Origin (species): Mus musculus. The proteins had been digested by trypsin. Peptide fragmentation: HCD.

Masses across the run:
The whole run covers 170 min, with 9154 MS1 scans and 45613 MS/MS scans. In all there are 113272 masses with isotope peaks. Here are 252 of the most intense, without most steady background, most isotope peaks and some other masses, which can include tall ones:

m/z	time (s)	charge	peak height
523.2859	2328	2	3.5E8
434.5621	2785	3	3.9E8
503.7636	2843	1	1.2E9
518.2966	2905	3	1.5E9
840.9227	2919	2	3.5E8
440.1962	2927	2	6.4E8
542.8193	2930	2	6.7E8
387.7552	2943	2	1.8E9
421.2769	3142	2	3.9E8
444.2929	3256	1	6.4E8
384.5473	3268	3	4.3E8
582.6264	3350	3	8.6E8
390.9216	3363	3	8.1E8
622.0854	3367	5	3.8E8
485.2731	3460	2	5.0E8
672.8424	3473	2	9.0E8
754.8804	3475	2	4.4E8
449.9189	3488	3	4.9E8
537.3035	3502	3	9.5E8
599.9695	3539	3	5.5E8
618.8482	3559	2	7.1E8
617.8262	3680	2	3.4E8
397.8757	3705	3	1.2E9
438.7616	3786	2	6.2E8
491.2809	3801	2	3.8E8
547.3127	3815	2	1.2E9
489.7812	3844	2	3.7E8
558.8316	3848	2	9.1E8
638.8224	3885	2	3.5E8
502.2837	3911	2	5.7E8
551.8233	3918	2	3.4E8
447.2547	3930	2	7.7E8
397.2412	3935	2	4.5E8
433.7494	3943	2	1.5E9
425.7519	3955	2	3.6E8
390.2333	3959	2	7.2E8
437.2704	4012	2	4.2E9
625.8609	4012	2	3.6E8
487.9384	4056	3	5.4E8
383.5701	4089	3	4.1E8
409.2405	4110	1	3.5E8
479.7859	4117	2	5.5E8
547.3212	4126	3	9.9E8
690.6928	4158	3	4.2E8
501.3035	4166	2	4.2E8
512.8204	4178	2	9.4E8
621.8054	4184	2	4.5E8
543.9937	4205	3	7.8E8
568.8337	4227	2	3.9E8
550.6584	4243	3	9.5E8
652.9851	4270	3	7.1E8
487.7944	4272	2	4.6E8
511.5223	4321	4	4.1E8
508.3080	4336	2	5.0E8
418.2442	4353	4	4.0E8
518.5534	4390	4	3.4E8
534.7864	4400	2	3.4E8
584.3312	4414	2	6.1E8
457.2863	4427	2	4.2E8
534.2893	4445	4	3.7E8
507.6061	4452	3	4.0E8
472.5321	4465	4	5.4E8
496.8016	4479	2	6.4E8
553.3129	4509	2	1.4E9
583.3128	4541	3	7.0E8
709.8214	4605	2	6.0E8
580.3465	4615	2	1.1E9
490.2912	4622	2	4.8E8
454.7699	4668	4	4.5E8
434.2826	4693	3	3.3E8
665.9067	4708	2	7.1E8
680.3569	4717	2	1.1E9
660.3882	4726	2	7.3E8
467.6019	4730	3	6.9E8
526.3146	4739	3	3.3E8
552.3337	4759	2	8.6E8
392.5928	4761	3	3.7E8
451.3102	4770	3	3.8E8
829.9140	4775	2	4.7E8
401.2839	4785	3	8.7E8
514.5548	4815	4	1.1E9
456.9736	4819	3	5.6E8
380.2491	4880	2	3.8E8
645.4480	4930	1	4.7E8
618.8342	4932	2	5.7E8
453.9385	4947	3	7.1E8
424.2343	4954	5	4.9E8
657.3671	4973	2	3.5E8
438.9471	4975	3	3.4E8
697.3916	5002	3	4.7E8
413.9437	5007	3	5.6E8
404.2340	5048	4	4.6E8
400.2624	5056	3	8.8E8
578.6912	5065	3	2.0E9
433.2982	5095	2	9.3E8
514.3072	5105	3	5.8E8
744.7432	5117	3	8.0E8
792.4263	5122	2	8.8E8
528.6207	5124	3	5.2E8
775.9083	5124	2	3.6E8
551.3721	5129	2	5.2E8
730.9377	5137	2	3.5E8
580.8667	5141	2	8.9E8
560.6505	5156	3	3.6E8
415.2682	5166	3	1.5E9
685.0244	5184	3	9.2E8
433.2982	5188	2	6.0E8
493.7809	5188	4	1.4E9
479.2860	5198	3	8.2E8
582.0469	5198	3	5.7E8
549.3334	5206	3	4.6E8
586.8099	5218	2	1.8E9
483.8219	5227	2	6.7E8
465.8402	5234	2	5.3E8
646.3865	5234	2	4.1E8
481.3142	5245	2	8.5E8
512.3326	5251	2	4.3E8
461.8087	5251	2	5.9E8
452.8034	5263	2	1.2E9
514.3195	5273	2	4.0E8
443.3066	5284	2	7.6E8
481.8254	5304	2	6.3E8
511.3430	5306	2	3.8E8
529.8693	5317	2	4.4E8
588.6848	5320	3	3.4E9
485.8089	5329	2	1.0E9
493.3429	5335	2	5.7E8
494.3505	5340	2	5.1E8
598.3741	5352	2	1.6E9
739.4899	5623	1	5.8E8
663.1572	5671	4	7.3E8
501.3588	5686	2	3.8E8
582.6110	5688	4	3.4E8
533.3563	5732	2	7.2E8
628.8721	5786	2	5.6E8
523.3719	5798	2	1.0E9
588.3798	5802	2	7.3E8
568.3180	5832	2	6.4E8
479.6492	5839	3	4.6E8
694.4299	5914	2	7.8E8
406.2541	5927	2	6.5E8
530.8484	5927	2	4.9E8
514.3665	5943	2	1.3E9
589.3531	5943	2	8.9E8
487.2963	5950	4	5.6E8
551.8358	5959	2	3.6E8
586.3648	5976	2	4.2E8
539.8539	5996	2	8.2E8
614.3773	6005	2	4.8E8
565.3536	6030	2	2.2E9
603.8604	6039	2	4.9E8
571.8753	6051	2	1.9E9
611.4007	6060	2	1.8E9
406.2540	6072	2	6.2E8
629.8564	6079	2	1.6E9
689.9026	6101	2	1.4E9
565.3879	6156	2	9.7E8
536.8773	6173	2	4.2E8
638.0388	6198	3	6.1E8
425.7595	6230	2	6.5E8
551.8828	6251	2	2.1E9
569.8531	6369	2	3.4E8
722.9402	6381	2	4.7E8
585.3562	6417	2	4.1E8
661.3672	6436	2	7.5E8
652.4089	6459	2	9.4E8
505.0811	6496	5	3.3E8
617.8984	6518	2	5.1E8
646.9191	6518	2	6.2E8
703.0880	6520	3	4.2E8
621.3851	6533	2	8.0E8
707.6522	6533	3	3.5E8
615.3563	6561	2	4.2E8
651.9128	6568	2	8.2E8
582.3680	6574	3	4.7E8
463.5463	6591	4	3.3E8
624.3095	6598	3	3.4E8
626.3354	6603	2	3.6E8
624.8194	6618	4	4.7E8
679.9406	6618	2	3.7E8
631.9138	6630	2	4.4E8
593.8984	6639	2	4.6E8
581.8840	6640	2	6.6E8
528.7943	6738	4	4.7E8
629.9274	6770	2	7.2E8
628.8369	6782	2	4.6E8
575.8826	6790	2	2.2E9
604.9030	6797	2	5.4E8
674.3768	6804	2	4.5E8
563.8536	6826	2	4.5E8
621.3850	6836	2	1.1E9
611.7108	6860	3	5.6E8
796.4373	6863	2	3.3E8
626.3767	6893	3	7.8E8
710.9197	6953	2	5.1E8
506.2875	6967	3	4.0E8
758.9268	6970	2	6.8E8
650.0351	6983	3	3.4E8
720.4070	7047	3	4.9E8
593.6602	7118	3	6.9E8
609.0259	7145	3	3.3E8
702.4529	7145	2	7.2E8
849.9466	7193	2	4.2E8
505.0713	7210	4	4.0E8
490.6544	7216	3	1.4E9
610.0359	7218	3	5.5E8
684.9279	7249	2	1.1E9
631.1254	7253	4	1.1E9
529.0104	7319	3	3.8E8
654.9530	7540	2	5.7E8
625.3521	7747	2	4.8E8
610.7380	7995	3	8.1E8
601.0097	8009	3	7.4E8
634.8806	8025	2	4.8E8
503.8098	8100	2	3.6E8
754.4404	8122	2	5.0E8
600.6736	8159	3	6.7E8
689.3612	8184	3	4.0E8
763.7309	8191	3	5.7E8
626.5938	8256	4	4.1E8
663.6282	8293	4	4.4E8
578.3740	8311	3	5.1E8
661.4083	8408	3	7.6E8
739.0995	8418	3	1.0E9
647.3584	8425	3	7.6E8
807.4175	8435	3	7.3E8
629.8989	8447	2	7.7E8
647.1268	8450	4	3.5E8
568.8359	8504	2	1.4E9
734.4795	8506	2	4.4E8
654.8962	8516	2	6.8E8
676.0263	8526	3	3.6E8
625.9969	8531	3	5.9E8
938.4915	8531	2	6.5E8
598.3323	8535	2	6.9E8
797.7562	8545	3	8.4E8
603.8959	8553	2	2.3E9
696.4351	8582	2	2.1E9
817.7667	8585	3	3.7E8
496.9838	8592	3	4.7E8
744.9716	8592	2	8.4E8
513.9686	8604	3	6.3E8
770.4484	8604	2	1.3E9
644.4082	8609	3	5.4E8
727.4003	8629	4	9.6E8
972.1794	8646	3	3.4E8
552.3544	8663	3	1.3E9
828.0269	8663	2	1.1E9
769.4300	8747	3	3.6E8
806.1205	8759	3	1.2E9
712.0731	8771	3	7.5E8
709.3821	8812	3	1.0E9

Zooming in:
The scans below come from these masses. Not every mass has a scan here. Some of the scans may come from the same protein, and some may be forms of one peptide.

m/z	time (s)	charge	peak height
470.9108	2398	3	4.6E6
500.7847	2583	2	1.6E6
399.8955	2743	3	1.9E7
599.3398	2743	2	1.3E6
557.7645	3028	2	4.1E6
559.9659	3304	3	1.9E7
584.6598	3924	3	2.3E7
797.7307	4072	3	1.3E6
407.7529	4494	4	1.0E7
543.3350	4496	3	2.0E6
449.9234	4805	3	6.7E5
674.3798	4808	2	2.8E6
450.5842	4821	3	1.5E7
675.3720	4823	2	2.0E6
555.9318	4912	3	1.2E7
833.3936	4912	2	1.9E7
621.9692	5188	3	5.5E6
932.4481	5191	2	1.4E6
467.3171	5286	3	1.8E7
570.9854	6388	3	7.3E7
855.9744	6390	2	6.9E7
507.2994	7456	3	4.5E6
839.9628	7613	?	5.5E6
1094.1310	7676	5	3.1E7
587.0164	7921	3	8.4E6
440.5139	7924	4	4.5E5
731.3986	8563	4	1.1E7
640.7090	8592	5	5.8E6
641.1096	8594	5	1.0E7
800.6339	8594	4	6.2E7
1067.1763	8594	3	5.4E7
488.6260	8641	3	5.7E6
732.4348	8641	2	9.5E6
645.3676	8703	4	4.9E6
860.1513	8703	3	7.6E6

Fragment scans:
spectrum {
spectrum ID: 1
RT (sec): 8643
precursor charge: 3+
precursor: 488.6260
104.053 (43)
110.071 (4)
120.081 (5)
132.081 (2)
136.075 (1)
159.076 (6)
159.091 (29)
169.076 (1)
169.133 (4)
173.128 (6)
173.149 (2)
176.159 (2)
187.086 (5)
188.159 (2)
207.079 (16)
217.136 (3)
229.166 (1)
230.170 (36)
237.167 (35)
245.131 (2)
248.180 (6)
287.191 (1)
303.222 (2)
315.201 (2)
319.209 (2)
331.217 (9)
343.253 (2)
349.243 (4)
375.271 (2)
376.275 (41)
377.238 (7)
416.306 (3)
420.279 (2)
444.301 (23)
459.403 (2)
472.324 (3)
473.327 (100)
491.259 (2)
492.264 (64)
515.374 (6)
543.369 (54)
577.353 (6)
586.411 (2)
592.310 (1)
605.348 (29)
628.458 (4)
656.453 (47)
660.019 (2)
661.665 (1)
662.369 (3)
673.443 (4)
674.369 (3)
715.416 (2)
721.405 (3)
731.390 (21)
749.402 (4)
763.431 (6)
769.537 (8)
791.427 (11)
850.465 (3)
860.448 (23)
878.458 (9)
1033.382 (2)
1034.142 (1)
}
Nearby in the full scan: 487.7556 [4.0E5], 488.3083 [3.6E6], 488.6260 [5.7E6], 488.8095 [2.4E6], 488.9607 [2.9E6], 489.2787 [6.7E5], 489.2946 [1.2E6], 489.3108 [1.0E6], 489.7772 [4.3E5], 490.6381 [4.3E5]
Marked peaks:
immonium F	120.081
immonium W	159.091
whole tag	230.170
y2^2+	237.167
a1	349.243
y1	376.275
b1	377.238
y2	473.327
b2	492.264
a3	577.353
y3	586.411
b3	605.348
y4	673.443
a4	763.431
b4	791.427
a5	850.465
b5-H2O	860.448
b5	878.458
Leading candidate: [+229.1629]-FDLWSLPK[+229.1629]
P(correct): 0.99

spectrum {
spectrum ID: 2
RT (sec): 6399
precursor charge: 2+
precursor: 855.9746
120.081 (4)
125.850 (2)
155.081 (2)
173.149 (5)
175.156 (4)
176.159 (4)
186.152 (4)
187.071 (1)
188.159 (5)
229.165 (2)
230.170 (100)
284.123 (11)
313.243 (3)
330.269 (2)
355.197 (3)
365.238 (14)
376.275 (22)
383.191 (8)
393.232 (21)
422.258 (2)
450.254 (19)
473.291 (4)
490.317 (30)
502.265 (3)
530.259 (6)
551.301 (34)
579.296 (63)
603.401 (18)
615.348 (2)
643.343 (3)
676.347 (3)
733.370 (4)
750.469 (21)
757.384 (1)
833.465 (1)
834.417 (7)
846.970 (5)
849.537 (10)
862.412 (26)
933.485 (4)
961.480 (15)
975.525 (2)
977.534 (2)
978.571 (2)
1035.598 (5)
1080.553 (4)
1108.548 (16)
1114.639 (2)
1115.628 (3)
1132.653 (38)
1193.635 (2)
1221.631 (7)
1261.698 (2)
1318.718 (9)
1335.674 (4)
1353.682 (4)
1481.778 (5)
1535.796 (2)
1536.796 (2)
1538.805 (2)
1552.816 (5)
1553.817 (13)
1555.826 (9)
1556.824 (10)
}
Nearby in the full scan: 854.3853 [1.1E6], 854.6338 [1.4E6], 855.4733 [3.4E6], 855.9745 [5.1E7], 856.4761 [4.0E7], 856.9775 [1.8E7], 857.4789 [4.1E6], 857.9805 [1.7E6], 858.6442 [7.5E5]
Marked peaks:
immonium F	120.081
internal PG	155.081
internal GE	187.071
whole tag	230.170
internal GEP	284.123
a1	365.238
y1	376.275
internal PGEV	383.191
b1	393.232
a2	422.258
b2	450.254
y2-NH3	473.291
y2	490.317
internal PGEVF	530.259
a3	551.301
b3	579.296
y3	603.401
internal PGEVFI	643.343
b4	676.347
b5	733.370
y4	750.469
a6	834.417
precursor-H2O^2+	846.970
y5	849.537
b6	862.412
a7	933.485
b7	961.480
y6	978.571
y7	1035.598
a8	1080.553
b8	1108.548
y8-H2O	1114.639
y8-NH3	1115.628
y8	1132.653
a9	1193.635
b9	1221.631
y9	1261.698
y10	1318.718
b10	1335.674
Leading candidate: [+229.1629]-YGEPGEVFINK[+229.1629]
P(correct): 0.99

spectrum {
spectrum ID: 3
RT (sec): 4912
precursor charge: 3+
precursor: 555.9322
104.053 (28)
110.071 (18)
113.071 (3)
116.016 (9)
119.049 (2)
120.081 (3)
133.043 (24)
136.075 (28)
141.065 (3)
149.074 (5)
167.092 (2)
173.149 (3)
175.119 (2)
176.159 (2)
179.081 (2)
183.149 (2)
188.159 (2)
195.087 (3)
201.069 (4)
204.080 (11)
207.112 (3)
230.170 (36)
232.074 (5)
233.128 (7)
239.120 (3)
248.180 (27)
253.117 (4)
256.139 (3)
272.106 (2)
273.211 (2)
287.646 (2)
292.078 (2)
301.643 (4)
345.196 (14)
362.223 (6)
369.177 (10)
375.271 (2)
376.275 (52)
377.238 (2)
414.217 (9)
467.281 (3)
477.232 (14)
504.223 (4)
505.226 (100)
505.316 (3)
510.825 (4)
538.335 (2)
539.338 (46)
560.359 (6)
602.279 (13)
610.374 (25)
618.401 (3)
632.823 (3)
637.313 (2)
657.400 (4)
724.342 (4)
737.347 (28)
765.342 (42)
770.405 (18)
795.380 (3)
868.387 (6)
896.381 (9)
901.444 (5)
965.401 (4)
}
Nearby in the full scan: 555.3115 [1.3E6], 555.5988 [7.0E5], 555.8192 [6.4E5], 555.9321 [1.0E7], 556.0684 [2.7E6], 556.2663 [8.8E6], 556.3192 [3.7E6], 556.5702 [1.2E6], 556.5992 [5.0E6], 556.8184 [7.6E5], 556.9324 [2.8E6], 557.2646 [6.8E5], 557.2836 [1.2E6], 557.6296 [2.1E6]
Marked peaks:
immonium M	104.053
immonium C(cam)	133.043
immonium Y	136.075
internal C[+57.0215]A-CO	204.080
whole tag	230.170
internal C[+57.0215]A	232.074
internal MC[+57.0215]	292.078
b1	345.196
y1	376.275
a2	477.232
b2	505.226
y2	539.338
b3	602.279
y3	610.374
a4	737.347
b4	765.342
y4	770.405
a5	868.387
b5	896.381
y5	901.444
Leading candidate: [+229.1629]-DC[+57.0215]PYMC[+57.0215]AYK[+229.1629]
P(correct): 0.99

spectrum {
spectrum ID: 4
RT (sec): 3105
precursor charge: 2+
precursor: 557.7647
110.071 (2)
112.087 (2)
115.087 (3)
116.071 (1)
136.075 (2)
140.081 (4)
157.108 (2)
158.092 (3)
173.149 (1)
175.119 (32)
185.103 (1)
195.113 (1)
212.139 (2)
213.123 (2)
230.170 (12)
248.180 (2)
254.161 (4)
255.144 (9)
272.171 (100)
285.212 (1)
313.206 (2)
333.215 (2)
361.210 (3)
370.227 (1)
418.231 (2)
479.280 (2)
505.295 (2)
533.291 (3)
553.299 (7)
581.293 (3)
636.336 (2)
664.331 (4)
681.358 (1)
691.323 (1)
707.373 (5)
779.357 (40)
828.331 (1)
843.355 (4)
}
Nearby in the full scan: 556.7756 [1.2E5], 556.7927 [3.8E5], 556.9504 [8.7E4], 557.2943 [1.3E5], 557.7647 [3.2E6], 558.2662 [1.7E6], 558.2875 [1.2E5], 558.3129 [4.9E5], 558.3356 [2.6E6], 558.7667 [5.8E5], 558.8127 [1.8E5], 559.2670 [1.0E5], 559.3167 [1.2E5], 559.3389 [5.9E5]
Marked peaks:
immonium R-NH3	112.087
immonium Y	136.075
y1-H2O	157.108
y1-NH3	158.092
y1	175.119
whole tag	230.170
y2-H2O	254.161
y2-NH3	255.144
y2	272.171
a1	333.215
b1	361.210
b2	418.231
a3	553.299
b3	581.293
b4-CH4SO	664.331
b5-CH4SO	779.357
b5	843.355
Leading candidate: [+229.1629]-MGYM[+15.9949]DPR
P(correct): 0.99

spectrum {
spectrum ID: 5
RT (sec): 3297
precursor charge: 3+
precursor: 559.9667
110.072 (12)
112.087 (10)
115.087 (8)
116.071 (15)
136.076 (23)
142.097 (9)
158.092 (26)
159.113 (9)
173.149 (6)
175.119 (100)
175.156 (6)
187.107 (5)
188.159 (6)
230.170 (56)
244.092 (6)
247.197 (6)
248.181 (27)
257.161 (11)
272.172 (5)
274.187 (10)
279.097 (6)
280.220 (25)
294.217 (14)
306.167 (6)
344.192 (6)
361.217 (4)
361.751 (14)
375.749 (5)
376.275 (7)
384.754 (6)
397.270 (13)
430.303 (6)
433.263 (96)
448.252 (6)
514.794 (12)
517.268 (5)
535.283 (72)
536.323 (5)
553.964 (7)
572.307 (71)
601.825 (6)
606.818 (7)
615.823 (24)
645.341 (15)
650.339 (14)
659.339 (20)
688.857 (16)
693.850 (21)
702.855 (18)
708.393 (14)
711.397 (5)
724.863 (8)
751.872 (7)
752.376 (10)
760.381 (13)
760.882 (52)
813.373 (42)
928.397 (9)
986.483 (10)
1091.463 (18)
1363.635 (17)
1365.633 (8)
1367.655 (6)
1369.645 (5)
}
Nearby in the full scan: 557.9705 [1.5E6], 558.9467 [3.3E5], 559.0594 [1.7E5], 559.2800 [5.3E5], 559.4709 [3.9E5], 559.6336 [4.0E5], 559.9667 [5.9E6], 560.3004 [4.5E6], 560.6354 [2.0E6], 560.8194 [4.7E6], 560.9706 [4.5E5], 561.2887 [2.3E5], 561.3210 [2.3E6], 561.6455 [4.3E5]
Marked peaks:
immonium R-NH3	112.087
immonium Y	136.076
y1-NH3	158.092
internal SV-CO	159.113
y1	175.119
internal SV	187.107
whole tag	230.170
y2-NH3	257.161
y2	274.187
internal YD	279.097
b1^2+	294.217
y3-NH3	344.192
y3	361.217
b2^2+	375.749
b3^2+	433.263
y4	448.252
b4^2+	514.794
y5-H2O	517.268
y5	535.283
precursor-H2O^3+	553.964
b5^2+	572.307
b6-H2O^2+	606.818
b6^2+	615.823
b7-H2O^2+	650.339
b7^2+	659.339
b8-H2O^2+	693.850
b8^2+	702.855
y7	813.373
y8	928.397
y9	1091.463
Leading candidate: [+229.1629]-K[+229.1629]YDYDSSSVR
P(correct): 0.99

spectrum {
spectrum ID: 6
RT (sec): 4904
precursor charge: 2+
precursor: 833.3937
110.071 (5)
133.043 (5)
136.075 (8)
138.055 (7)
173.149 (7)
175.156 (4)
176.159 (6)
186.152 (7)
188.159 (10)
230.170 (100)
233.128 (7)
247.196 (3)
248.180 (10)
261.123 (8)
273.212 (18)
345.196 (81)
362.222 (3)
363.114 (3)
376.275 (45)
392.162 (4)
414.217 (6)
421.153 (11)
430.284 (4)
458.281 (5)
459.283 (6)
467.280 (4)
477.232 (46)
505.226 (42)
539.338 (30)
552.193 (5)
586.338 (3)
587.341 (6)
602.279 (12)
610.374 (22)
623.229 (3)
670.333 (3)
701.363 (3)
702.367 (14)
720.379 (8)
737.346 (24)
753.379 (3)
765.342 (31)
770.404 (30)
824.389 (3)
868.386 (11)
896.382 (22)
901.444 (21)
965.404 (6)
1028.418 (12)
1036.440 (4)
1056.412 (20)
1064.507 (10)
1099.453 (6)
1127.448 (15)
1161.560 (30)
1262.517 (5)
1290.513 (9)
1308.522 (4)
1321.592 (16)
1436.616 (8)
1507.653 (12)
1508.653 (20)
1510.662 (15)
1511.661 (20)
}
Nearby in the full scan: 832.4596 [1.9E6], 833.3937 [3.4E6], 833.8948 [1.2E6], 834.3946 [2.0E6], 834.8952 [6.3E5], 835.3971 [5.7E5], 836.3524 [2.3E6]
The same neutral mass as scan 3, at another charge and at about the same time. The peaks in common include scan 3's b3, b4, b5, y1, y2, y3, y4 and y5.
Marked peaks:
immonium C(cam)	133.043
immonium Y	136.075
whole tag	230.170
internal PY-CO	233.128
internal PY	261.123
b1	345.196
internal MC[+57.0215]A	363.114
y1	376.275
internal PYM	392.162
internal C[+57.0215]PY	421.153
a2	477.232
b2	505.226
y2	539.338
internal C[+57.0215]PYM	552.193
b3	602.279
y3	610.374
internal PYMC[+57.0215]A	623.229
a4	737.346
y4-NH3	753.379
b4	765.342
y4	770.404
precursor-H2O^2+	824.389
a5	868.386
b5	896.382
y5	901.444
a6	1028.418
b6	1056.412
y6	1064.507
a7	1099.453
b7	1127.448
y7	1161.560
a8	1262.517
b8	1290.513
y8	1321.592
Leading candidate: [+229.1629]-DC[+57.0215]PYMC[+57.0215]AYK[+229.1629]
P(correct): 0.99

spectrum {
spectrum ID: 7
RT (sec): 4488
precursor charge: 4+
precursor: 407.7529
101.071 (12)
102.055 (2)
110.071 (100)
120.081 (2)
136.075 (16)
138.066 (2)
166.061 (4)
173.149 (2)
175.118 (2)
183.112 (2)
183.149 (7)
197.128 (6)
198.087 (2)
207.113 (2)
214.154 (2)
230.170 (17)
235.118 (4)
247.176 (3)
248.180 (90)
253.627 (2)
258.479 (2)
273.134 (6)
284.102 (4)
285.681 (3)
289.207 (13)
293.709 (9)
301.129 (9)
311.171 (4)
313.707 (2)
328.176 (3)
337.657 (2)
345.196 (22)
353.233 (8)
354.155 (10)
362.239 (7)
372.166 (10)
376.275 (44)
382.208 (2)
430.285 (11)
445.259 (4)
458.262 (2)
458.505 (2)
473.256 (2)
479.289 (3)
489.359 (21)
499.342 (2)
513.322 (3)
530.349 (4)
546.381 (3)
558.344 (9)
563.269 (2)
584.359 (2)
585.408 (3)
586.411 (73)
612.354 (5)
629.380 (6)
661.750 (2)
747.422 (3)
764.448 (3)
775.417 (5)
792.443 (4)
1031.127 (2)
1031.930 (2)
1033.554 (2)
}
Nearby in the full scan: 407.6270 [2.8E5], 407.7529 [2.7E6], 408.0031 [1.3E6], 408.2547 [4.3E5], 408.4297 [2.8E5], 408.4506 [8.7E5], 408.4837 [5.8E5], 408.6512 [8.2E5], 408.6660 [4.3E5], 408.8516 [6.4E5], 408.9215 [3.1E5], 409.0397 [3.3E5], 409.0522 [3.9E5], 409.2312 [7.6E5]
Marked peaks:
immonium Q	101.071
immonium H	110.071
immonium Y	136.075
whole tag	230.170
internal HP	235.118
internal YH-CO	273.134
y3^2+	293.709
internal YH	301.129
y4^2+	362.239
internal AYH	372.166
y1	376.275
b2	430.285
y6^2+	479.289
y2	489.359
a3	530.349
b3	558.344
y3	586.411
Leading candidate: [+229.1629]-LSQLAYHPLK[+229.1629]
P(correct): 0.99

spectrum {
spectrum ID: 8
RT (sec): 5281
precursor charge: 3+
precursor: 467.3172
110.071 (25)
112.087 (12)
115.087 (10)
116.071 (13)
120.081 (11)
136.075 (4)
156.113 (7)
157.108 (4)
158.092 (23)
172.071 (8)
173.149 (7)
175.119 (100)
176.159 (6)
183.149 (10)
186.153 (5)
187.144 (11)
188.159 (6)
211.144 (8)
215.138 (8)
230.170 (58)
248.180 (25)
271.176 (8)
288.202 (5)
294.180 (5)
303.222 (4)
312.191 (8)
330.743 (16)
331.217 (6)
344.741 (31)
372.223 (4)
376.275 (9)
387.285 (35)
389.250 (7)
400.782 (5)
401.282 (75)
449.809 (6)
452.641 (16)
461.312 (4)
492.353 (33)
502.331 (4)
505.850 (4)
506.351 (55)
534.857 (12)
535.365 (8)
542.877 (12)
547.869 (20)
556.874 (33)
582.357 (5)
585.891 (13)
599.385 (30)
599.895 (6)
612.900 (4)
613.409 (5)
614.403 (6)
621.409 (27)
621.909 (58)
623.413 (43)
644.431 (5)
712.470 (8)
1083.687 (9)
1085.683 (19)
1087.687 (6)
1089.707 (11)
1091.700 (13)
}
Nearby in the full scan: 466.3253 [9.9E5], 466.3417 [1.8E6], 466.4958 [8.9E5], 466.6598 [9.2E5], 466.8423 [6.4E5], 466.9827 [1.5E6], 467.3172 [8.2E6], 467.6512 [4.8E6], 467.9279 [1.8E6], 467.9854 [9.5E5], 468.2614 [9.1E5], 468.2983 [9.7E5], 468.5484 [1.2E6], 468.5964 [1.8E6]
Marked peaks:
immonium R-NH3	112.087
y1-H2O	157.108
y1-NH3	158.092
y1	175.119
internal LP-CO	183.149
internal LT-CO	187.144
internal LP	211.144
internal LT	215.138
whole tag	230.170
y2-NH3	271.176
y2	288.202
internal PLT-H2O	294.180
a1	303.222
internal PLT	312.191
b1	331.217
b2^2+	344.741
y3-NH3	372.223
y3	389.250
b3^2+	401.282
b4^2+	449.809
precursor-H2O^3+	461.312
y4	502.331
b5^2+	506.351
y7^2+	535.365
b6-H2O^2+	547.869
b6^2+	556.874
y5-NH3	582.357
y5	599.385
y6	712.470
Leading candidate: [+229.1629]-TK[+229.1629]LPLTLR
P(correct): 0.99

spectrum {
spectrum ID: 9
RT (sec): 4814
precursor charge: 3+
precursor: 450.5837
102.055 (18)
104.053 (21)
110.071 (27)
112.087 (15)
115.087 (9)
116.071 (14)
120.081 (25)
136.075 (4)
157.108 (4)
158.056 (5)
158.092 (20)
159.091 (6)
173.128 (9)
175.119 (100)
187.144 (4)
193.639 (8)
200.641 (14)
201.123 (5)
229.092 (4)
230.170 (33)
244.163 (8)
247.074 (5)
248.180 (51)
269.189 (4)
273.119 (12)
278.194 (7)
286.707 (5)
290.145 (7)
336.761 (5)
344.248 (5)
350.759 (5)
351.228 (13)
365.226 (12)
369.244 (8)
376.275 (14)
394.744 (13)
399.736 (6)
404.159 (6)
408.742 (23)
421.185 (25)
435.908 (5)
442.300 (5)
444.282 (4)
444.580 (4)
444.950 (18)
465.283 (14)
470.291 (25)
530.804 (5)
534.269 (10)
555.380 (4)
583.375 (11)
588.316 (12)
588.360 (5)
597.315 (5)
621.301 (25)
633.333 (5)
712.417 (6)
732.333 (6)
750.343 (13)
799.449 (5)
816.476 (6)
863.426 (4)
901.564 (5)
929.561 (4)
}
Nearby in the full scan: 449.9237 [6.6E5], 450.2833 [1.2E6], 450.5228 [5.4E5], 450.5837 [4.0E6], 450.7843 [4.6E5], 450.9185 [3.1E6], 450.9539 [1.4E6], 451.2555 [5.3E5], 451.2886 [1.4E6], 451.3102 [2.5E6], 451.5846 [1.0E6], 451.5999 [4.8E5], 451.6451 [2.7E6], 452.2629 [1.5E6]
Marked peaks:
immonium E	102.055
immonium M	104.053
immonium R-NH3	112.087
y1-H2O	157.108
y1-NH3	158.092
internal SL-CO	173.128
y1	175.119
b1^2+	193.639
internal SL	201.123
whole tag	230.170
b2^2+	244.163
internal MD	247.074
y2-NH3	273.119
y2	290.145
b4^2+	365.226
b5-H2O^2+	399.736
y3-NH3	404.159
b5^2+	408.742
y3	421.185
precursor-H2O^3+	444.580
b6^2+	465.283
b2-NH3	470.291
b7^2+	530.804
y4	534.269
b3-NH3	583.375
b8^2+	588.316
y5	621.301
b4-NH3	712.417
y6-H2O	732.333
y6	750.343
b5-NH3	799.449
b5	816.476
y7	863.426
a6	901.564
b6	929.561
Leading candidate: [+229.1629]-RTIESLMDR
P(correct): 0.99

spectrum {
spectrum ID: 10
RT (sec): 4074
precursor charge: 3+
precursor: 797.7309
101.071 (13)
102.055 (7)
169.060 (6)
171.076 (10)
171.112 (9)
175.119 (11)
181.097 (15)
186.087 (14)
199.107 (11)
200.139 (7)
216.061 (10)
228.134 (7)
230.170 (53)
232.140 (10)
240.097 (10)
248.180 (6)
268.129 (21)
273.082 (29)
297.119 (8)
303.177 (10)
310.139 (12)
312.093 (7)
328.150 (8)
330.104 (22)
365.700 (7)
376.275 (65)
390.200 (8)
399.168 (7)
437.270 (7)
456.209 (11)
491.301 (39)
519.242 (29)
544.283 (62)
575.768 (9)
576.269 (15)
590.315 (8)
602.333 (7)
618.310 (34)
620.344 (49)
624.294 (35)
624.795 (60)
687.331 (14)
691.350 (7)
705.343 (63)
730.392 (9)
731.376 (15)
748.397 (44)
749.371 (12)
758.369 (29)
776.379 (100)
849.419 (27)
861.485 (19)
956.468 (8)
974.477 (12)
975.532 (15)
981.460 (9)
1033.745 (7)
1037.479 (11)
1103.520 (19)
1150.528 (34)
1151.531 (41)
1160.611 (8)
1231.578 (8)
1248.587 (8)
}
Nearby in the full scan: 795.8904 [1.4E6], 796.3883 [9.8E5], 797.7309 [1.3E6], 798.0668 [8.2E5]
Marked peaks:
immonium Q	101.071
immonium E	102.055
internal PT-CO	171.112
internal PT-H2O	181.097
internal QG	186.087
internal PT	199.107
internal NL-CO	200.139
internal NL	228.134
whole tag	230.170
internal PTE-H2O	310.139
internal PTE	328.150
y4-H2O^2+	365.700
y1	376.275
b1	390.200
internal PTEQ	456.209
y2	491.301
b2	519.242
a3	590.315
y3-H2O	602.333
b3	618.310
y3	620.344
b4-H2O	687.331
b4	705.343
y4-H2O	730.392
y4-NH3	731.376
y4	748.397
b5-H2O	758.369
b5	776.379
y5	861.485
b7-H2O	956.468
b7	974.477
y6	975.532
b8	1103.520
y8	1160.611
b9	1231.578
Leading candidate: [+229.1629]-C[+57.0215]EVSAPTEQGQNLQEDK[+229.1629]
P(correct): 0.99

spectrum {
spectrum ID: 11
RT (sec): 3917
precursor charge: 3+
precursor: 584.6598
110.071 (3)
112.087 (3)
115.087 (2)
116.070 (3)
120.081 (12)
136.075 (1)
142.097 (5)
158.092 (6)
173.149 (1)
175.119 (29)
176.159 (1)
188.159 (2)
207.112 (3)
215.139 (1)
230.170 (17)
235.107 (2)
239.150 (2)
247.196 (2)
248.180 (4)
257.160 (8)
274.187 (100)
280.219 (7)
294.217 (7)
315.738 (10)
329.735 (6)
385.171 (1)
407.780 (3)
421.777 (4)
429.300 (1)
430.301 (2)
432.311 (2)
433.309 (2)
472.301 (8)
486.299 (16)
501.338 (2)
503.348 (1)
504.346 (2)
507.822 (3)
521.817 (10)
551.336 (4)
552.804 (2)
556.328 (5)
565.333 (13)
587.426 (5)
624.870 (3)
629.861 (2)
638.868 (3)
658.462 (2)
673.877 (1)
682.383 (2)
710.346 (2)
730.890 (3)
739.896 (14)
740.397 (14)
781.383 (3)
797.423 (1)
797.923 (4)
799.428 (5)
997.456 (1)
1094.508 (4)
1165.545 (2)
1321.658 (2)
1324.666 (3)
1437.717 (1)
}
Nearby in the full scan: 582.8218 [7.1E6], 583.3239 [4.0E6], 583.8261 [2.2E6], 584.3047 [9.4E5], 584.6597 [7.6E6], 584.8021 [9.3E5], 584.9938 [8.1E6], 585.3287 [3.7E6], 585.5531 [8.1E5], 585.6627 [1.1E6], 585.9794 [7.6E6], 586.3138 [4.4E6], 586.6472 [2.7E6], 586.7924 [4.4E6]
Marked peaks:
immonium R-NH3	112.087
immonium F	120.081
y1-NH3	158.092
y1	175.119
internal SF-CO	207.112
whole tag	230.170
internal SF	235.107
y2-NH3	257.160
y2	274.187
b1^2+	294.217
b2^2+	329.735
internal APSE	385.171
b4^2+	421.777
b5^2+	486.299
b6^2+	521.817
b7-H2O^2+	556.328
b7^2+	565.333
b1	587.426
b8-H2O^2+	629.861
b8^2+	638.868
b2	658.462
b9^2+	682.383
y6	710.346
b10-H2O^2+	730.890
b10^2+	739.896
b10^2+ M+1	740.397
y7	781.383
y9	997.456
y10	1094.508
y11	1165.545
Leading candidate: [+229.1629]-K[+229.1629]APSEASFSDVR
P(correct): 0.99

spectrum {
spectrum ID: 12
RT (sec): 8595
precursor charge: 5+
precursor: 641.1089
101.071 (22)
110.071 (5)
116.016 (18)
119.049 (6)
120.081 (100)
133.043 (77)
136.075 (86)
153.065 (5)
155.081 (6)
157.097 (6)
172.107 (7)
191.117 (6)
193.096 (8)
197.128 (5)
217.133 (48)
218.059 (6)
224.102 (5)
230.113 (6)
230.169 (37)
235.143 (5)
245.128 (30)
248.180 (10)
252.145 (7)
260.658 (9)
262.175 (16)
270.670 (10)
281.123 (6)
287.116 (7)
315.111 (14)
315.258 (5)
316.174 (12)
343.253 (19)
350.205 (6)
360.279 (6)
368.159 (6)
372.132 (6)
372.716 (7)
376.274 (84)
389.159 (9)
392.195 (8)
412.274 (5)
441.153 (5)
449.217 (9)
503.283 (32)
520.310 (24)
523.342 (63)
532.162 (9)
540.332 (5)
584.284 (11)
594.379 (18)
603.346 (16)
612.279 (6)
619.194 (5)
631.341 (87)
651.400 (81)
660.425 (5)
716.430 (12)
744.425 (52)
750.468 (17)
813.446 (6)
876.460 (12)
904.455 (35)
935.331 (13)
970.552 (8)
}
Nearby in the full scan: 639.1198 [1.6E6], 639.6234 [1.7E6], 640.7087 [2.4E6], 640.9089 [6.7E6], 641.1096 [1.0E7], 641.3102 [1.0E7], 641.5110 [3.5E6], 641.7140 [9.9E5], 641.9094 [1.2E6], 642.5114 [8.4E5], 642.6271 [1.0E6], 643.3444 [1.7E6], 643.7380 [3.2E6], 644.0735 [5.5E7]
Marked peaks:
immonium Q	101.071
immonium F	120.081
immonium C(cam)	133.043
immonium Y	136.075
internal PG	155.081
internal VG	157.097
internal PF-CO	217.133
internal GC[+57.0215]	218.059
internal TQ	230.113
whole tag	230.169
internal PF	245.128
y2^2+	262.175
internal C[+57.0215]PG	315.111
a1	315.258
b1	343.253
internal FGY	368.159
internal PGC[+57.0215]G	372.132
y1	376.274
internal PFF	392.195
internal PFFG	449.217
b2	503.283
y2	523.342
internal PGC[+57.0215]GC[+57.0215]	532.162
y3	594.379
a3	603.346
internal PFFGY	612.279
internal PGC[+57.0215]GC[+57.0215]S	619.194
b3	631.341
y4	651.400
a4	716.430
b4	744.425
y5	750.468
a5	876.460
b5	904.455
y7	970.552
Leading candidate: [+229.1629]-LC[+57.0215]QLC[+57.0215]PGC[+57.0215]GC[+57.0215]SSTQPFFGYVGAFK[+229.1629] as its M+2 isotope
P(correct): 0.85
Other contenders: something unlisted [0.15]

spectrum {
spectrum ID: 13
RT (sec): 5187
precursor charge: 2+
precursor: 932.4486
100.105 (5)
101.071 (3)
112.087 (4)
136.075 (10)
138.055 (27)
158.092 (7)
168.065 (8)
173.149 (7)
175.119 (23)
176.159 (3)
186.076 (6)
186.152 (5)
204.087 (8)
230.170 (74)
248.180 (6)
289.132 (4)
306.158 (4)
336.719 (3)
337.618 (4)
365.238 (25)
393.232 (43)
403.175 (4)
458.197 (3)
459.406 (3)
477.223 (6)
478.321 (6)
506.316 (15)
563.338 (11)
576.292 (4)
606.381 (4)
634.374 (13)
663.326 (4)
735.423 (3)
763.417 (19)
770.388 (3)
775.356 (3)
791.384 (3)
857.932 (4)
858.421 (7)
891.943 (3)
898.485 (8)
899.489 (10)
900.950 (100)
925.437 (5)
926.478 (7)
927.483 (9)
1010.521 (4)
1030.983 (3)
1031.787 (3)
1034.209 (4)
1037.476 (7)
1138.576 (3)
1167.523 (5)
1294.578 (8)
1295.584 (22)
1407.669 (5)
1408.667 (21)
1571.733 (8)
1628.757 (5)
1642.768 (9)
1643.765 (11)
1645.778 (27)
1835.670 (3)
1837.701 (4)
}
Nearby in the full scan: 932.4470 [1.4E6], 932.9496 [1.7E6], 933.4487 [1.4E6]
Marked peaks:
immonium Q	101.071
immonium R-NH3	112.087
immonium Y	136.075
y1-NH3	158.092
y1	175.119
whole tag	230.170
y2-NH3	289.132
y2	306.158
a1	365.238
b1	393.232
y3-NH3	403.175
y4	477.223
a2	478.321
b2	506.316
b3	563.338
y5	576.292
a4	606.381
b4	634.374
y6	663.326
a5	735.423
b5	763.417
y7	791.384
a6	898.485
a6 M+1	899.489
b6	926.478
y9-CH4SO	1037.476
y12-CH4SO	1294.578
y13-CH4SO	1407.669
Leading candidate: [+229.1629]-YLGAEYM[+15.9949]QSVGNMR
P(correct): 0.99

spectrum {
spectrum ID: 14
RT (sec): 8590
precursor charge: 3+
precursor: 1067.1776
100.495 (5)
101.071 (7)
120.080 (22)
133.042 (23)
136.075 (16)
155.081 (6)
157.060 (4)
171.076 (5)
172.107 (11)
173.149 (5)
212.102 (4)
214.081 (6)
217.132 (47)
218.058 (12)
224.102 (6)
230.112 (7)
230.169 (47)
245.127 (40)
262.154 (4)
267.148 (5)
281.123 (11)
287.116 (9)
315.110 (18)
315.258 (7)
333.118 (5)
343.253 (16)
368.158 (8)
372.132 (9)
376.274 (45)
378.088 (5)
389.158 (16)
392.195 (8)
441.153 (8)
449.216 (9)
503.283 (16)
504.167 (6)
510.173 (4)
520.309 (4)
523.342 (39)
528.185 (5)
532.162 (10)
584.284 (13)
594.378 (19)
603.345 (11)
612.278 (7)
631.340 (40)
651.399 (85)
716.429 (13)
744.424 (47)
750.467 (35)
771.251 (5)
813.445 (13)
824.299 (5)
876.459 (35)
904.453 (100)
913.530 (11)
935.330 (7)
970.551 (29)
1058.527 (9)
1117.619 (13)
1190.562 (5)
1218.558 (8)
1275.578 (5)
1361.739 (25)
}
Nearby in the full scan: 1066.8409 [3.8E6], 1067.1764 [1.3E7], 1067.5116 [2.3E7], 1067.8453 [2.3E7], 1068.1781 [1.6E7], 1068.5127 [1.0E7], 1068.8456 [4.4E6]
Marked peaks:
immonium Q	101.071
immonium F	120.080
immonium C(cam)	133.042
immonium Y	136.075
internal PG	155.081
internal TQ-H2O	212.102
internal PF-CO	217.132
internal GC[+57.0215]	218.058
internal TQ	230.112
whole tag	230.169
internal PF	245.127
internal C[+57.0215]PG	315.110
a1	315.258
b1	343.253
internal FGY	368.158
internal PGC[+57.0215]G	372.132
y1	376.274
internal C[+57.0215]GC[+57.0215]	378.088
internal PFF	392.195
internal PFFG	449.216
b2	503.283
y2	523.342
internal PGC[+57.0215]GC[+57.0215]	532.162
y3	594.378
a3	603.345
internal PFFGY	612.278
b3	631.340
y4	651.399
a4	716.429
b4	744.424
y5	750.467
a5	876.459
b5	904.453
y6	913.530
y7	970.551
b7	1058.527
y8	1117.619
a8	1190.562
b8	1218.558
b9	1275.578
y10	1361.739
Leading candidate: [+229.1629]-LC[+57.0215]QLC[+57.0215]PGC[+57.0215]GC[+57.0215]SSTQPFFGYVGAFK[+229.1629]
P(correct): 0.99

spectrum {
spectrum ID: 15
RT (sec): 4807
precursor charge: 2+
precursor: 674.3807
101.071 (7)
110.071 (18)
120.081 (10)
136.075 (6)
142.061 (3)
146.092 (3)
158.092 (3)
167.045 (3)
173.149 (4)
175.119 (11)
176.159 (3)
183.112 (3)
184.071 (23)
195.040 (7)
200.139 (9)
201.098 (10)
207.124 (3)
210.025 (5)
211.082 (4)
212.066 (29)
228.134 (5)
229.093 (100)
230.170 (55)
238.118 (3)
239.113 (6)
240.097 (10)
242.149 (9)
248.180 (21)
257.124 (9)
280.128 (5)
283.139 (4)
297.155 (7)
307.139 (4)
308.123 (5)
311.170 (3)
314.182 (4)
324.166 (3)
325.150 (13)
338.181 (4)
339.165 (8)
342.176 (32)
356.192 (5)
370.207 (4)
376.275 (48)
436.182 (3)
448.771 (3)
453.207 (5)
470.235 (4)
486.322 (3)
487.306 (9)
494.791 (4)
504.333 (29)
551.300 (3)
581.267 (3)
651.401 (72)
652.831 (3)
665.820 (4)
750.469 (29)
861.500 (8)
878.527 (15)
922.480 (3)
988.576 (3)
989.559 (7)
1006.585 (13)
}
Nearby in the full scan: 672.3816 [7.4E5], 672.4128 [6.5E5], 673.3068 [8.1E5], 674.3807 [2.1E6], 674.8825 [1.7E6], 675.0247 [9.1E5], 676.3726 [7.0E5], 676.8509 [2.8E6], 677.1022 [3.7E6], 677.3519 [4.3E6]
Marked peaks:
immonium Q	101.071
immonium F	120.081
internal NI-CO	200.139
a2	201.098
b2-H2O	211.082
b2-NH3	212.066
internal NI	228.134
b2	229.093
whole tag	230.170
internal IQ	242.149
internal QQ	257.124
a3	314.182
b3-H2O	324.166
b3-NH3	325.150
b3	342.176
internal NIQ	356.192
internal IQQ	370.207
y1	376.275
b4-NH3	453.207
b4	470.235
y2-H2O	486.322
y2-NH3	487.306
y2	504.333
b5-NH3	581.267
y3	651.401
y4	750.469
y5-NH3	861.500
y5	878.527
y6-NH3	989.559
y6	1006.585
Leading candidate: NNIQQVFQK[+229.1629]
P(correct): 0.99

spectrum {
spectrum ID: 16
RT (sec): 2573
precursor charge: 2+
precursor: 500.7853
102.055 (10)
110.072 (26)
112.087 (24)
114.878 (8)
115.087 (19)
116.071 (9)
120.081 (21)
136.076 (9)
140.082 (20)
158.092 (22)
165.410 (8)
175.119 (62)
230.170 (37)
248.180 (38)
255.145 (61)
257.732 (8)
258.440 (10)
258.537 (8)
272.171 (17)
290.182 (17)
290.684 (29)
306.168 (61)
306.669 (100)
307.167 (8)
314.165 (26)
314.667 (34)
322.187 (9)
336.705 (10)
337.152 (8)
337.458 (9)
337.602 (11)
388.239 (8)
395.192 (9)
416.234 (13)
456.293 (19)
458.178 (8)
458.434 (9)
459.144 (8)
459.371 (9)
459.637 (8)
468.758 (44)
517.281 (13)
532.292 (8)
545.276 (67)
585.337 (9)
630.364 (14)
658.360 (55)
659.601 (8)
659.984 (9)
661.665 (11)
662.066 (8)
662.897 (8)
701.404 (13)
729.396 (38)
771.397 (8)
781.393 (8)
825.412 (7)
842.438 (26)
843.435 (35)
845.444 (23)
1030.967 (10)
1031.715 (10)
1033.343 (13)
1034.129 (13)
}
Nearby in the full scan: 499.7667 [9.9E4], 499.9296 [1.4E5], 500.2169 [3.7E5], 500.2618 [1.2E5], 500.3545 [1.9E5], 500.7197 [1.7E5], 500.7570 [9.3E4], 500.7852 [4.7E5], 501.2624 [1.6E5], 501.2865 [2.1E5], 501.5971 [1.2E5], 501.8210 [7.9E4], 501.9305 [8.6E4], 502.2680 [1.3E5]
Marked peaks:
immonium E	102.055
immonium R-NH3	112.087
y1-NH3	158.092
y1	175.119
whole tag	230.170
y2-NH3	255.145
y2	272.171
a2	388.239
b2	416.234
y4	456.293
a3	517.281
b3	545.276
y5	585.337
a4	630.364
b4	658.360
a5	701.404
b5	729.396
Leading candidate: [+229.1629]-GEELAPR
P(correct): 0.95

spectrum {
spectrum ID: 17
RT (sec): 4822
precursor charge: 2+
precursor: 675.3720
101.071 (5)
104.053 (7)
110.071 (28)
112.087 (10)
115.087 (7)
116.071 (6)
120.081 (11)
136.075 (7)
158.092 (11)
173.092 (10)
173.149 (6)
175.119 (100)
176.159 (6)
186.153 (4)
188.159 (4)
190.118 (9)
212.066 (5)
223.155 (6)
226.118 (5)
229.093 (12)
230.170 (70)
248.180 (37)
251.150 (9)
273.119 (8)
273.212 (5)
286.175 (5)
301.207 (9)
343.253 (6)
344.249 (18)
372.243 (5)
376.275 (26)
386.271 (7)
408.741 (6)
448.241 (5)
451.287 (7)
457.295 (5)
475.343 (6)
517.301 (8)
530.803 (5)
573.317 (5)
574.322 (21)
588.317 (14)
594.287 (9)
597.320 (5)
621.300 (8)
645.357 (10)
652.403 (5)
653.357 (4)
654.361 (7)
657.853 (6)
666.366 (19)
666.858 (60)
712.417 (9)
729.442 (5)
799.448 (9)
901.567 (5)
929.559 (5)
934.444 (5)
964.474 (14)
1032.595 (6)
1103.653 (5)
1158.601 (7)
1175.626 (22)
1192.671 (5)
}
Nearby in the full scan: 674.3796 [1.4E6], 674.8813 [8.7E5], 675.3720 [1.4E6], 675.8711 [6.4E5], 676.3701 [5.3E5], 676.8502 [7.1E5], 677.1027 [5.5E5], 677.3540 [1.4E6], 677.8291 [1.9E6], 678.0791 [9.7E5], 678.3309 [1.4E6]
The same neutral mass as scan 9, at another charge and at about the same time. Recurring here: that scan's b5^2+, b6, b7^2+, b8^2+, y1 and y5.
Marked peaks:
immonium M	104.053
immonium R-NH3	112.087
y1-NH3	158.092
y1	175.119
whole tag	230.170
y2-NH3	273.119
b1	386.271
b5^2+	408.741
b7^2+	530.803
b8^2+	588.317
y5	621.300
precursor-H2O^2+	666.366
precursor-NH3^2+	666.858
b4-NH3	712.417
b4	729.442
b5-NH3	799.448
a6	901.567
b6	929.559
y8	964.474
b8-NH3	1158.601
b8	1175.626
Leading candidate: [+229.1629]-RTIESLMDR
P(correct): 0.99

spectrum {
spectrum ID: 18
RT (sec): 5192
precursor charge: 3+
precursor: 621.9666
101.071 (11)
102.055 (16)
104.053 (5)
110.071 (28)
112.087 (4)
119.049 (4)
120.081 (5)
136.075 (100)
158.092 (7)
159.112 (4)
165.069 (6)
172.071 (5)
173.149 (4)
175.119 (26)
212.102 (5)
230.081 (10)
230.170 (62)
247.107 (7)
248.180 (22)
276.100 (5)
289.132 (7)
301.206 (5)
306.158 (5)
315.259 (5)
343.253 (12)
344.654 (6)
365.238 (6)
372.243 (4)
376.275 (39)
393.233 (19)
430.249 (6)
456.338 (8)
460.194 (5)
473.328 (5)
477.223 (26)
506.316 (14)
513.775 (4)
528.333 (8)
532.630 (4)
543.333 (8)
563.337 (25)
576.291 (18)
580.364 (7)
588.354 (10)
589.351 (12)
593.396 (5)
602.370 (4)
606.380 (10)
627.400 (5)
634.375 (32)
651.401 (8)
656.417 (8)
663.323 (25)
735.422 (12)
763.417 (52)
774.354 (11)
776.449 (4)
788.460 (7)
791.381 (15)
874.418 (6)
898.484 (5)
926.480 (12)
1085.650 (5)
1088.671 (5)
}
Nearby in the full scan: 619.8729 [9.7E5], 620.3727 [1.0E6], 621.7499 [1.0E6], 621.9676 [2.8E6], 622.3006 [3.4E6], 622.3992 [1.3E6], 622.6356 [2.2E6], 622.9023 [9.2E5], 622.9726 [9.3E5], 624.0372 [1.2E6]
The same neutral mass as scan 13, in a different charge state and at about the same time. Shared peaks include scan 13's b5, b6, y1, y2, y4, y5, y6 and y7.
Marked peaks:
immonium Q	101.071
immonium E	102.055
immonium M	104.053
immonium R-NH3	112.087
immonium Y	136.075
y1-NH3	158.092
internal GN	172.071
y1	175.119
whole tag	230.170
internal M[+15.9949]Q	276.100
y2-NH3	289.132
y2	306.158
a1	365.238
b1	393.233
y4-NH3	460.194
y4	477.223
b2	506.316
b3	563.337
y5	576.291
a4	606.380
b4	634.375
y6	663.323
a5	735.422
b5	763.417
y7-NH3	774.354
y7	791.381
y8-CH4SO	874.418
a6	898.484
b6	926.480
Leading candidate: [+229.1629]-YLGAEYM[+15.9949]QSVGNMR
P(correct): 0.99
Looks chimeric with: [+229.1629]-ILHAGFK[+229.1629], charge 2, m/z 622.40; its peaks: y1 376.275, b2 456.338, y3 580.364, b3 593.396, y4 651.401, y5 788.460

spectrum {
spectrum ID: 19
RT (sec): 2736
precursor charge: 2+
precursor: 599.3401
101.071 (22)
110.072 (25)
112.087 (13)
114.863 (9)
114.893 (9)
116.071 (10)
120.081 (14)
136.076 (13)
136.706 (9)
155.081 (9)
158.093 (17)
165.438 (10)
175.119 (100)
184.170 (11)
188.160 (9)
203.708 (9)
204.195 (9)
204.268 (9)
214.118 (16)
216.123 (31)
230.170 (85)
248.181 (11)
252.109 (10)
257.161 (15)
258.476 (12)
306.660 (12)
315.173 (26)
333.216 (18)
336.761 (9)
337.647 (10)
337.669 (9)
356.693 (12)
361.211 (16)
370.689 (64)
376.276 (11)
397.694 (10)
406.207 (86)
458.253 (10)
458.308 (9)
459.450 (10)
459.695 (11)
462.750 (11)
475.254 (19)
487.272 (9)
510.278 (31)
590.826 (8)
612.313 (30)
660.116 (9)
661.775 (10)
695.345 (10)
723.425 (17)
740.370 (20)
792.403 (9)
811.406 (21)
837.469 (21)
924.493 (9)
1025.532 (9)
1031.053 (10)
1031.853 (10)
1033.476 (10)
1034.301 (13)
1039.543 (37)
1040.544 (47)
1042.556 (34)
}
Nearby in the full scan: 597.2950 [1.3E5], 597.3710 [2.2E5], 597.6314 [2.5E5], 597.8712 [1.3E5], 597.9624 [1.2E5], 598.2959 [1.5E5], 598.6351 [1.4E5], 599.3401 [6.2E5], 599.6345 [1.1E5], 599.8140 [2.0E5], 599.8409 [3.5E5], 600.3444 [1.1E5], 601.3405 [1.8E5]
Marked peaks:
immonium Q	101.071
immonium H	110.072
immonium R-NH3	112.087
y1-NH3	158.093
y1	175.119
whole tag	230.170
internal NH	252.109
y2-NH3	257.161
a1	333.216
b1	361.211
b4^2+	370.689
b5-NH3^2+	397.694
b5^2+	406.207
y4	458.308
b6^2+	462.750
b2	475.254
precursor-NH3^2+	590.826
b3	612.313
y6	723.425
b4	740.370
b5	811.406
y7	837.469
b6	924.493
Leading candidate: [+229.1629]-MNHQALVR
P(correct): 0.99

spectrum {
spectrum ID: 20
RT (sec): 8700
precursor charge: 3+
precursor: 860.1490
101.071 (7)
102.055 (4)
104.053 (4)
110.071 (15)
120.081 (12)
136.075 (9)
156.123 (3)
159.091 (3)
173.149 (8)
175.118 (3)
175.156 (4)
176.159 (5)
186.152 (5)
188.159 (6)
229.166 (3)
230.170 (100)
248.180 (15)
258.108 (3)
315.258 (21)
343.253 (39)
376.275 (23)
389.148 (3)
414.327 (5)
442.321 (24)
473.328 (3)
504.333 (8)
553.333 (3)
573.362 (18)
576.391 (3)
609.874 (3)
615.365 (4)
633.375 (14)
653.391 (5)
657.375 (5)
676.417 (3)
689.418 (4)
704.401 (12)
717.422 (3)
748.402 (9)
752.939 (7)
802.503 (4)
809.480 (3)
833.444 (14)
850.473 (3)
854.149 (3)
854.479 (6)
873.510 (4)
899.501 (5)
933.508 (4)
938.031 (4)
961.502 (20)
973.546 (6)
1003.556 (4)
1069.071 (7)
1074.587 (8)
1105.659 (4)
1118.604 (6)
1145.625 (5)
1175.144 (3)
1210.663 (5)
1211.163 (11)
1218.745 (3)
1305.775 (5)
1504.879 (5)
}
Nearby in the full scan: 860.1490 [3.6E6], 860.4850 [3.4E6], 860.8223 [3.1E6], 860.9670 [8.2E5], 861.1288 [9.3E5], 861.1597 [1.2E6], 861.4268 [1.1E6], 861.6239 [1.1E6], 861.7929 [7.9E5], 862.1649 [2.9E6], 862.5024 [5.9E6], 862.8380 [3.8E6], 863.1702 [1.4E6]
Marked peaks:
immonium Q	101.071
immonium E	102.055
immonium M	104.053
whole tag	230.170
internal EQ	258.108
a1	315.258
b1	343.253
y1	376.275
internal MEQ	389.148
a2	414.327
b2	442.321
y2	504.333
y5^2+	553.333
b3	573.362
y6^2+	609.874
y3-H2O	615.365
y3	633.375
y7^2+	653.391
b4	704.401
y8^2+	717.422
y4	748.402
y9^2+	752.939
y10^2+	809.480
b5	833.444
precursor-H2O^3+	854.149
precursor-NH3^3+	854.479
y11^2+	873.510
a6	933.508
y12^2+	938.031
b6	961.502
b13^2+	973.546
y13^2+	1003.556
y14^2+	1069.071
b7	1074.587
y5	1105.659
y15^2+	1118.604
b8	1145.625
y6	1218.745
y7	1305.775
y9	1504.879
Leading candidate: [+229.1629]-LVMMEQIAQSLK[+229.1629]DEQK[+229.1629]
P(correct): 0.90

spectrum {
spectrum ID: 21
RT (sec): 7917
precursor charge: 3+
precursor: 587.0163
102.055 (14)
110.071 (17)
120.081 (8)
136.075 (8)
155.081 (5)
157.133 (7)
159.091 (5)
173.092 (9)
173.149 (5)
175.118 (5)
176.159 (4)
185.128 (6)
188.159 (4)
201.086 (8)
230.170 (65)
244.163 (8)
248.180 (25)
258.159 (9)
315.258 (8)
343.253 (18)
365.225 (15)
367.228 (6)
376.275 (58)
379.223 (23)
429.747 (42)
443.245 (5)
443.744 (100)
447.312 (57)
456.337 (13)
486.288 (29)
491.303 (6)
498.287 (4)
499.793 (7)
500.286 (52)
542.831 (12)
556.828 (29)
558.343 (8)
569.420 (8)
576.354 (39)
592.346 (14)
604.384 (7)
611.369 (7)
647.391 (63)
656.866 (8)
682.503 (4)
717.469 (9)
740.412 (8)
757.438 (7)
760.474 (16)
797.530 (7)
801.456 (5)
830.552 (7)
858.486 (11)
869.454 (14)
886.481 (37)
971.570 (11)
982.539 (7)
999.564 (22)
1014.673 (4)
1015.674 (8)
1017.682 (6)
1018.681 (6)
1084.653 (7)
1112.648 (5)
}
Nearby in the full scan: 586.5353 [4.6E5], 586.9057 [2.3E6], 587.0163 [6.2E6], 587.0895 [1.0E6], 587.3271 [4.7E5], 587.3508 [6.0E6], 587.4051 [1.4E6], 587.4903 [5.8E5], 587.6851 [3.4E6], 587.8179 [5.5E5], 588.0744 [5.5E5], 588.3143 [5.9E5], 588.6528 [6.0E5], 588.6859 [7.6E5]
Marked peaks:
immonium E	102.055
internal LA-CO	157.133
internal AE-CO	173.092
internal LA	185.128
internal AE	201.086
whole tag	230.170
b2^2+	258.159
y1	376.275
b4^2+	379.223
b5^2+	443.744
y2	447.312
b2-NH3	498.287
b6^2+	500.286
b7^2+	556.828
y3-H2O	558.343
y3	576.354
b8^2+	592.346
b3-NH3	611.369
y4	647.391
b9^2+	656.866
b4-NH3	740.412
b4	757.438
y5	760.474
a5	858.486
b5-NH3	869.454
b5	886.481
a6	971.570
b6-NH3	982.539
b6	999.564
a7	1084.653
b7	1112.648
Leading candidate: [+229.1629]-REIEELLAEAK[+229.1629]
P(correct): 0.99

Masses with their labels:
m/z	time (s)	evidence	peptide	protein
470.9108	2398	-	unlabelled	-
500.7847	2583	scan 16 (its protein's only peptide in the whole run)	[+229.1629]-GEELAPR	Lurap1l (rests on one peptide)
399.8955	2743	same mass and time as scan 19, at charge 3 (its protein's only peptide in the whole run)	[+229.1629]-MNHQALVR	Bpnt2 (rests on one peptide)
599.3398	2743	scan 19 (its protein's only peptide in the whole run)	[+229.1629]-MNHQALVR	Bpnt2 (rests on one peptide)
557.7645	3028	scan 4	[+229.1629]-MGYM[+15.9949]DPR	Sfpq
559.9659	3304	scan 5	[+229.1629]-K[+229.1629]YDYDSSSVR	Niban2
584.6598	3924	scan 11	[+229.1629]-K[+229.1629]APSEASFSDVR	Cog3
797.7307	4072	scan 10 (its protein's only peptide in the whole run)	[+229.1629]-C[+57.0215]EVSAPTEQGQNLQEDK[+229.1629]	Jam2 (rests on one peptide)
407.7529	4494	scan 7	[+229.1629]-LSQLAYHPLK[+229.1629]	Niban2
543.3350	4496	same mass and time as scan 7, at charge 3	[+229.1629]-LSQLAYHPLK[+229.1629]	Niban2
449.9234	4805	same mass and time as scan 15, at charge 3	NNIQQVFQK[+229.1629]	Cog3
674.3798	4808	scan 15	NNIQQVFQK[+229.1629]	Cog3
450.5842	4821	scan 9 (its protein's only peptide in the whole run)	[+229.1629]-RTIESLMDR	Mrps6 (rests on one peptide)
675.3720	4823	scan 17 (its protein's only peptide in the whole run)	[+229.1629]-RTIESLMDR	Mrps6 (rests on one peptide)
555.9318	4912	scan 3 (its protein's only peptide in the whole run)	[+229.1629]-DC[+57.0215]PYMC[+57.0215]AYK[+229.1629]	Pitpna (rests on one peptide)
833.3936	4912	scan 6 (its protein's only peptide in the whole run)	[+229.1629]-DC[+57.0215]PYMC[+57.0215]AYK[+229.1629]	Pitpna (rests on one peptide)
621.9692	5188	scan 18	[+229.1629]-YLGAEYM[+15.9949]QSVGNMR	Tf
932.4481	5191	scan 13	[+229.1629]-YLGAEYM[+15.9949]QSVGNMR	Tf
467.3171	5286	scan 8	[+229.1629]-TK[+229.1629]LPLTLR	Cog3
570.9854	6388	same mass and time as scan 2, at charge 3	[+229.1629]-YGEPGEVFINK[+229.1629]	Sfpq
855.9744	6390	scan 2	[+229.1629]-YGEPGEVFINK[+229.1629]	Sfpq
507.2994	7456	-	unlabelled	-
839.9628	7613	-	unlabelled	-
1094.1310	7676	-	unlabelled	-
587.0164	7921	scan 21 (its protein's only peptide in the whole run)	[+229.1629]-REIEELLAEAK[+229.1629]	Kctd10 (rests on one peptide)
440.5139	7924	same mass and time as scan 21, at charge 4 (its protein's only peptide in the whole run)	[+229.1629]-REIEELLAEAK[+229.1629]	Kctd10 (rests on one peptide)
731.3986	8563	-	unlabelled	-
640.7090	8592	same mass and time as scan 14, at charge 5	[+229.1629]-LC[+57.0215]QLC[+57.0215]PGC[+57.0215]GC[+57.0215]SSTQPFFGYVGAFK[+229.1629]	Tf
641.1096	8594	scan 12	[+229.1629]-LC[+57.0215]QLC[+57.0215]PGC[+57.0215]GC[+57.0215]SSTQPFFGYVGAFK[+229.1629] as its M+2 isotope	Tf
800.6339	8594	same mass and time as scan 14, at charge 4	[+229.1629]-LC[+57.0215]QLC[+57.0215]PGC[+57.0215]GC[+57.0215]SSTQPFFGYVGAFK[+229.1629]	Tf
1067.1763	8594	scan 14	[+229.1629]-LC[+57.0215]QLC[+57.0215]PGC[+57.0215]GC[+57.0215]SSTQPFFGYVGAFK[+229.1629]	Tf
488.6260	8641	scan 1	[+229.1629]-FDLWSLPK[+229.1629]	Usp4
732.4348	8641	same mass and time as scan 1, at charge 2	[+229.1629]-FDLWSLPK[+229.1629]	Usp4
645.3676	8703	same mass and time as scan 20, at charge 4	[+229.1629]-LVMMEQIAQSLK[+229.1629]DEQK[+229.1629]	Cog3
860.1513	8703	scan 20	[+229.1629]-LVMMEQIAQSLK[+229.1629]DEQK[+229.1629]	Cog3

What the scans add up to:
- Scans 2 and 4: 2 peptides of Splicing factor, proline- and glutamine-rich (Sfpq, Q8VIJ6). These scans cover residues 312-322 and 592-598 of its 699 residues.
- Scans 5 and 7: 2 peptides of Protein Niban 2 (Niban2, Q8R1F1). These scans cover residues 392-401 and 479-488 of its 749 residues.
- Scans 8, 11, 15 and 20: 4 peptides of Conserved oligomeric Golgi complex subunit 3 (Cog3, Q8CI04). These scans cover residues 484-511, 751-758 and 779-787 of its 820 residues.
- Scans 12, 13, 14 and 18: 2 peptides of Serotransferrin (Tf, Q921I1). These scans cover residues 189-212 and 668-681 of its 697 residues.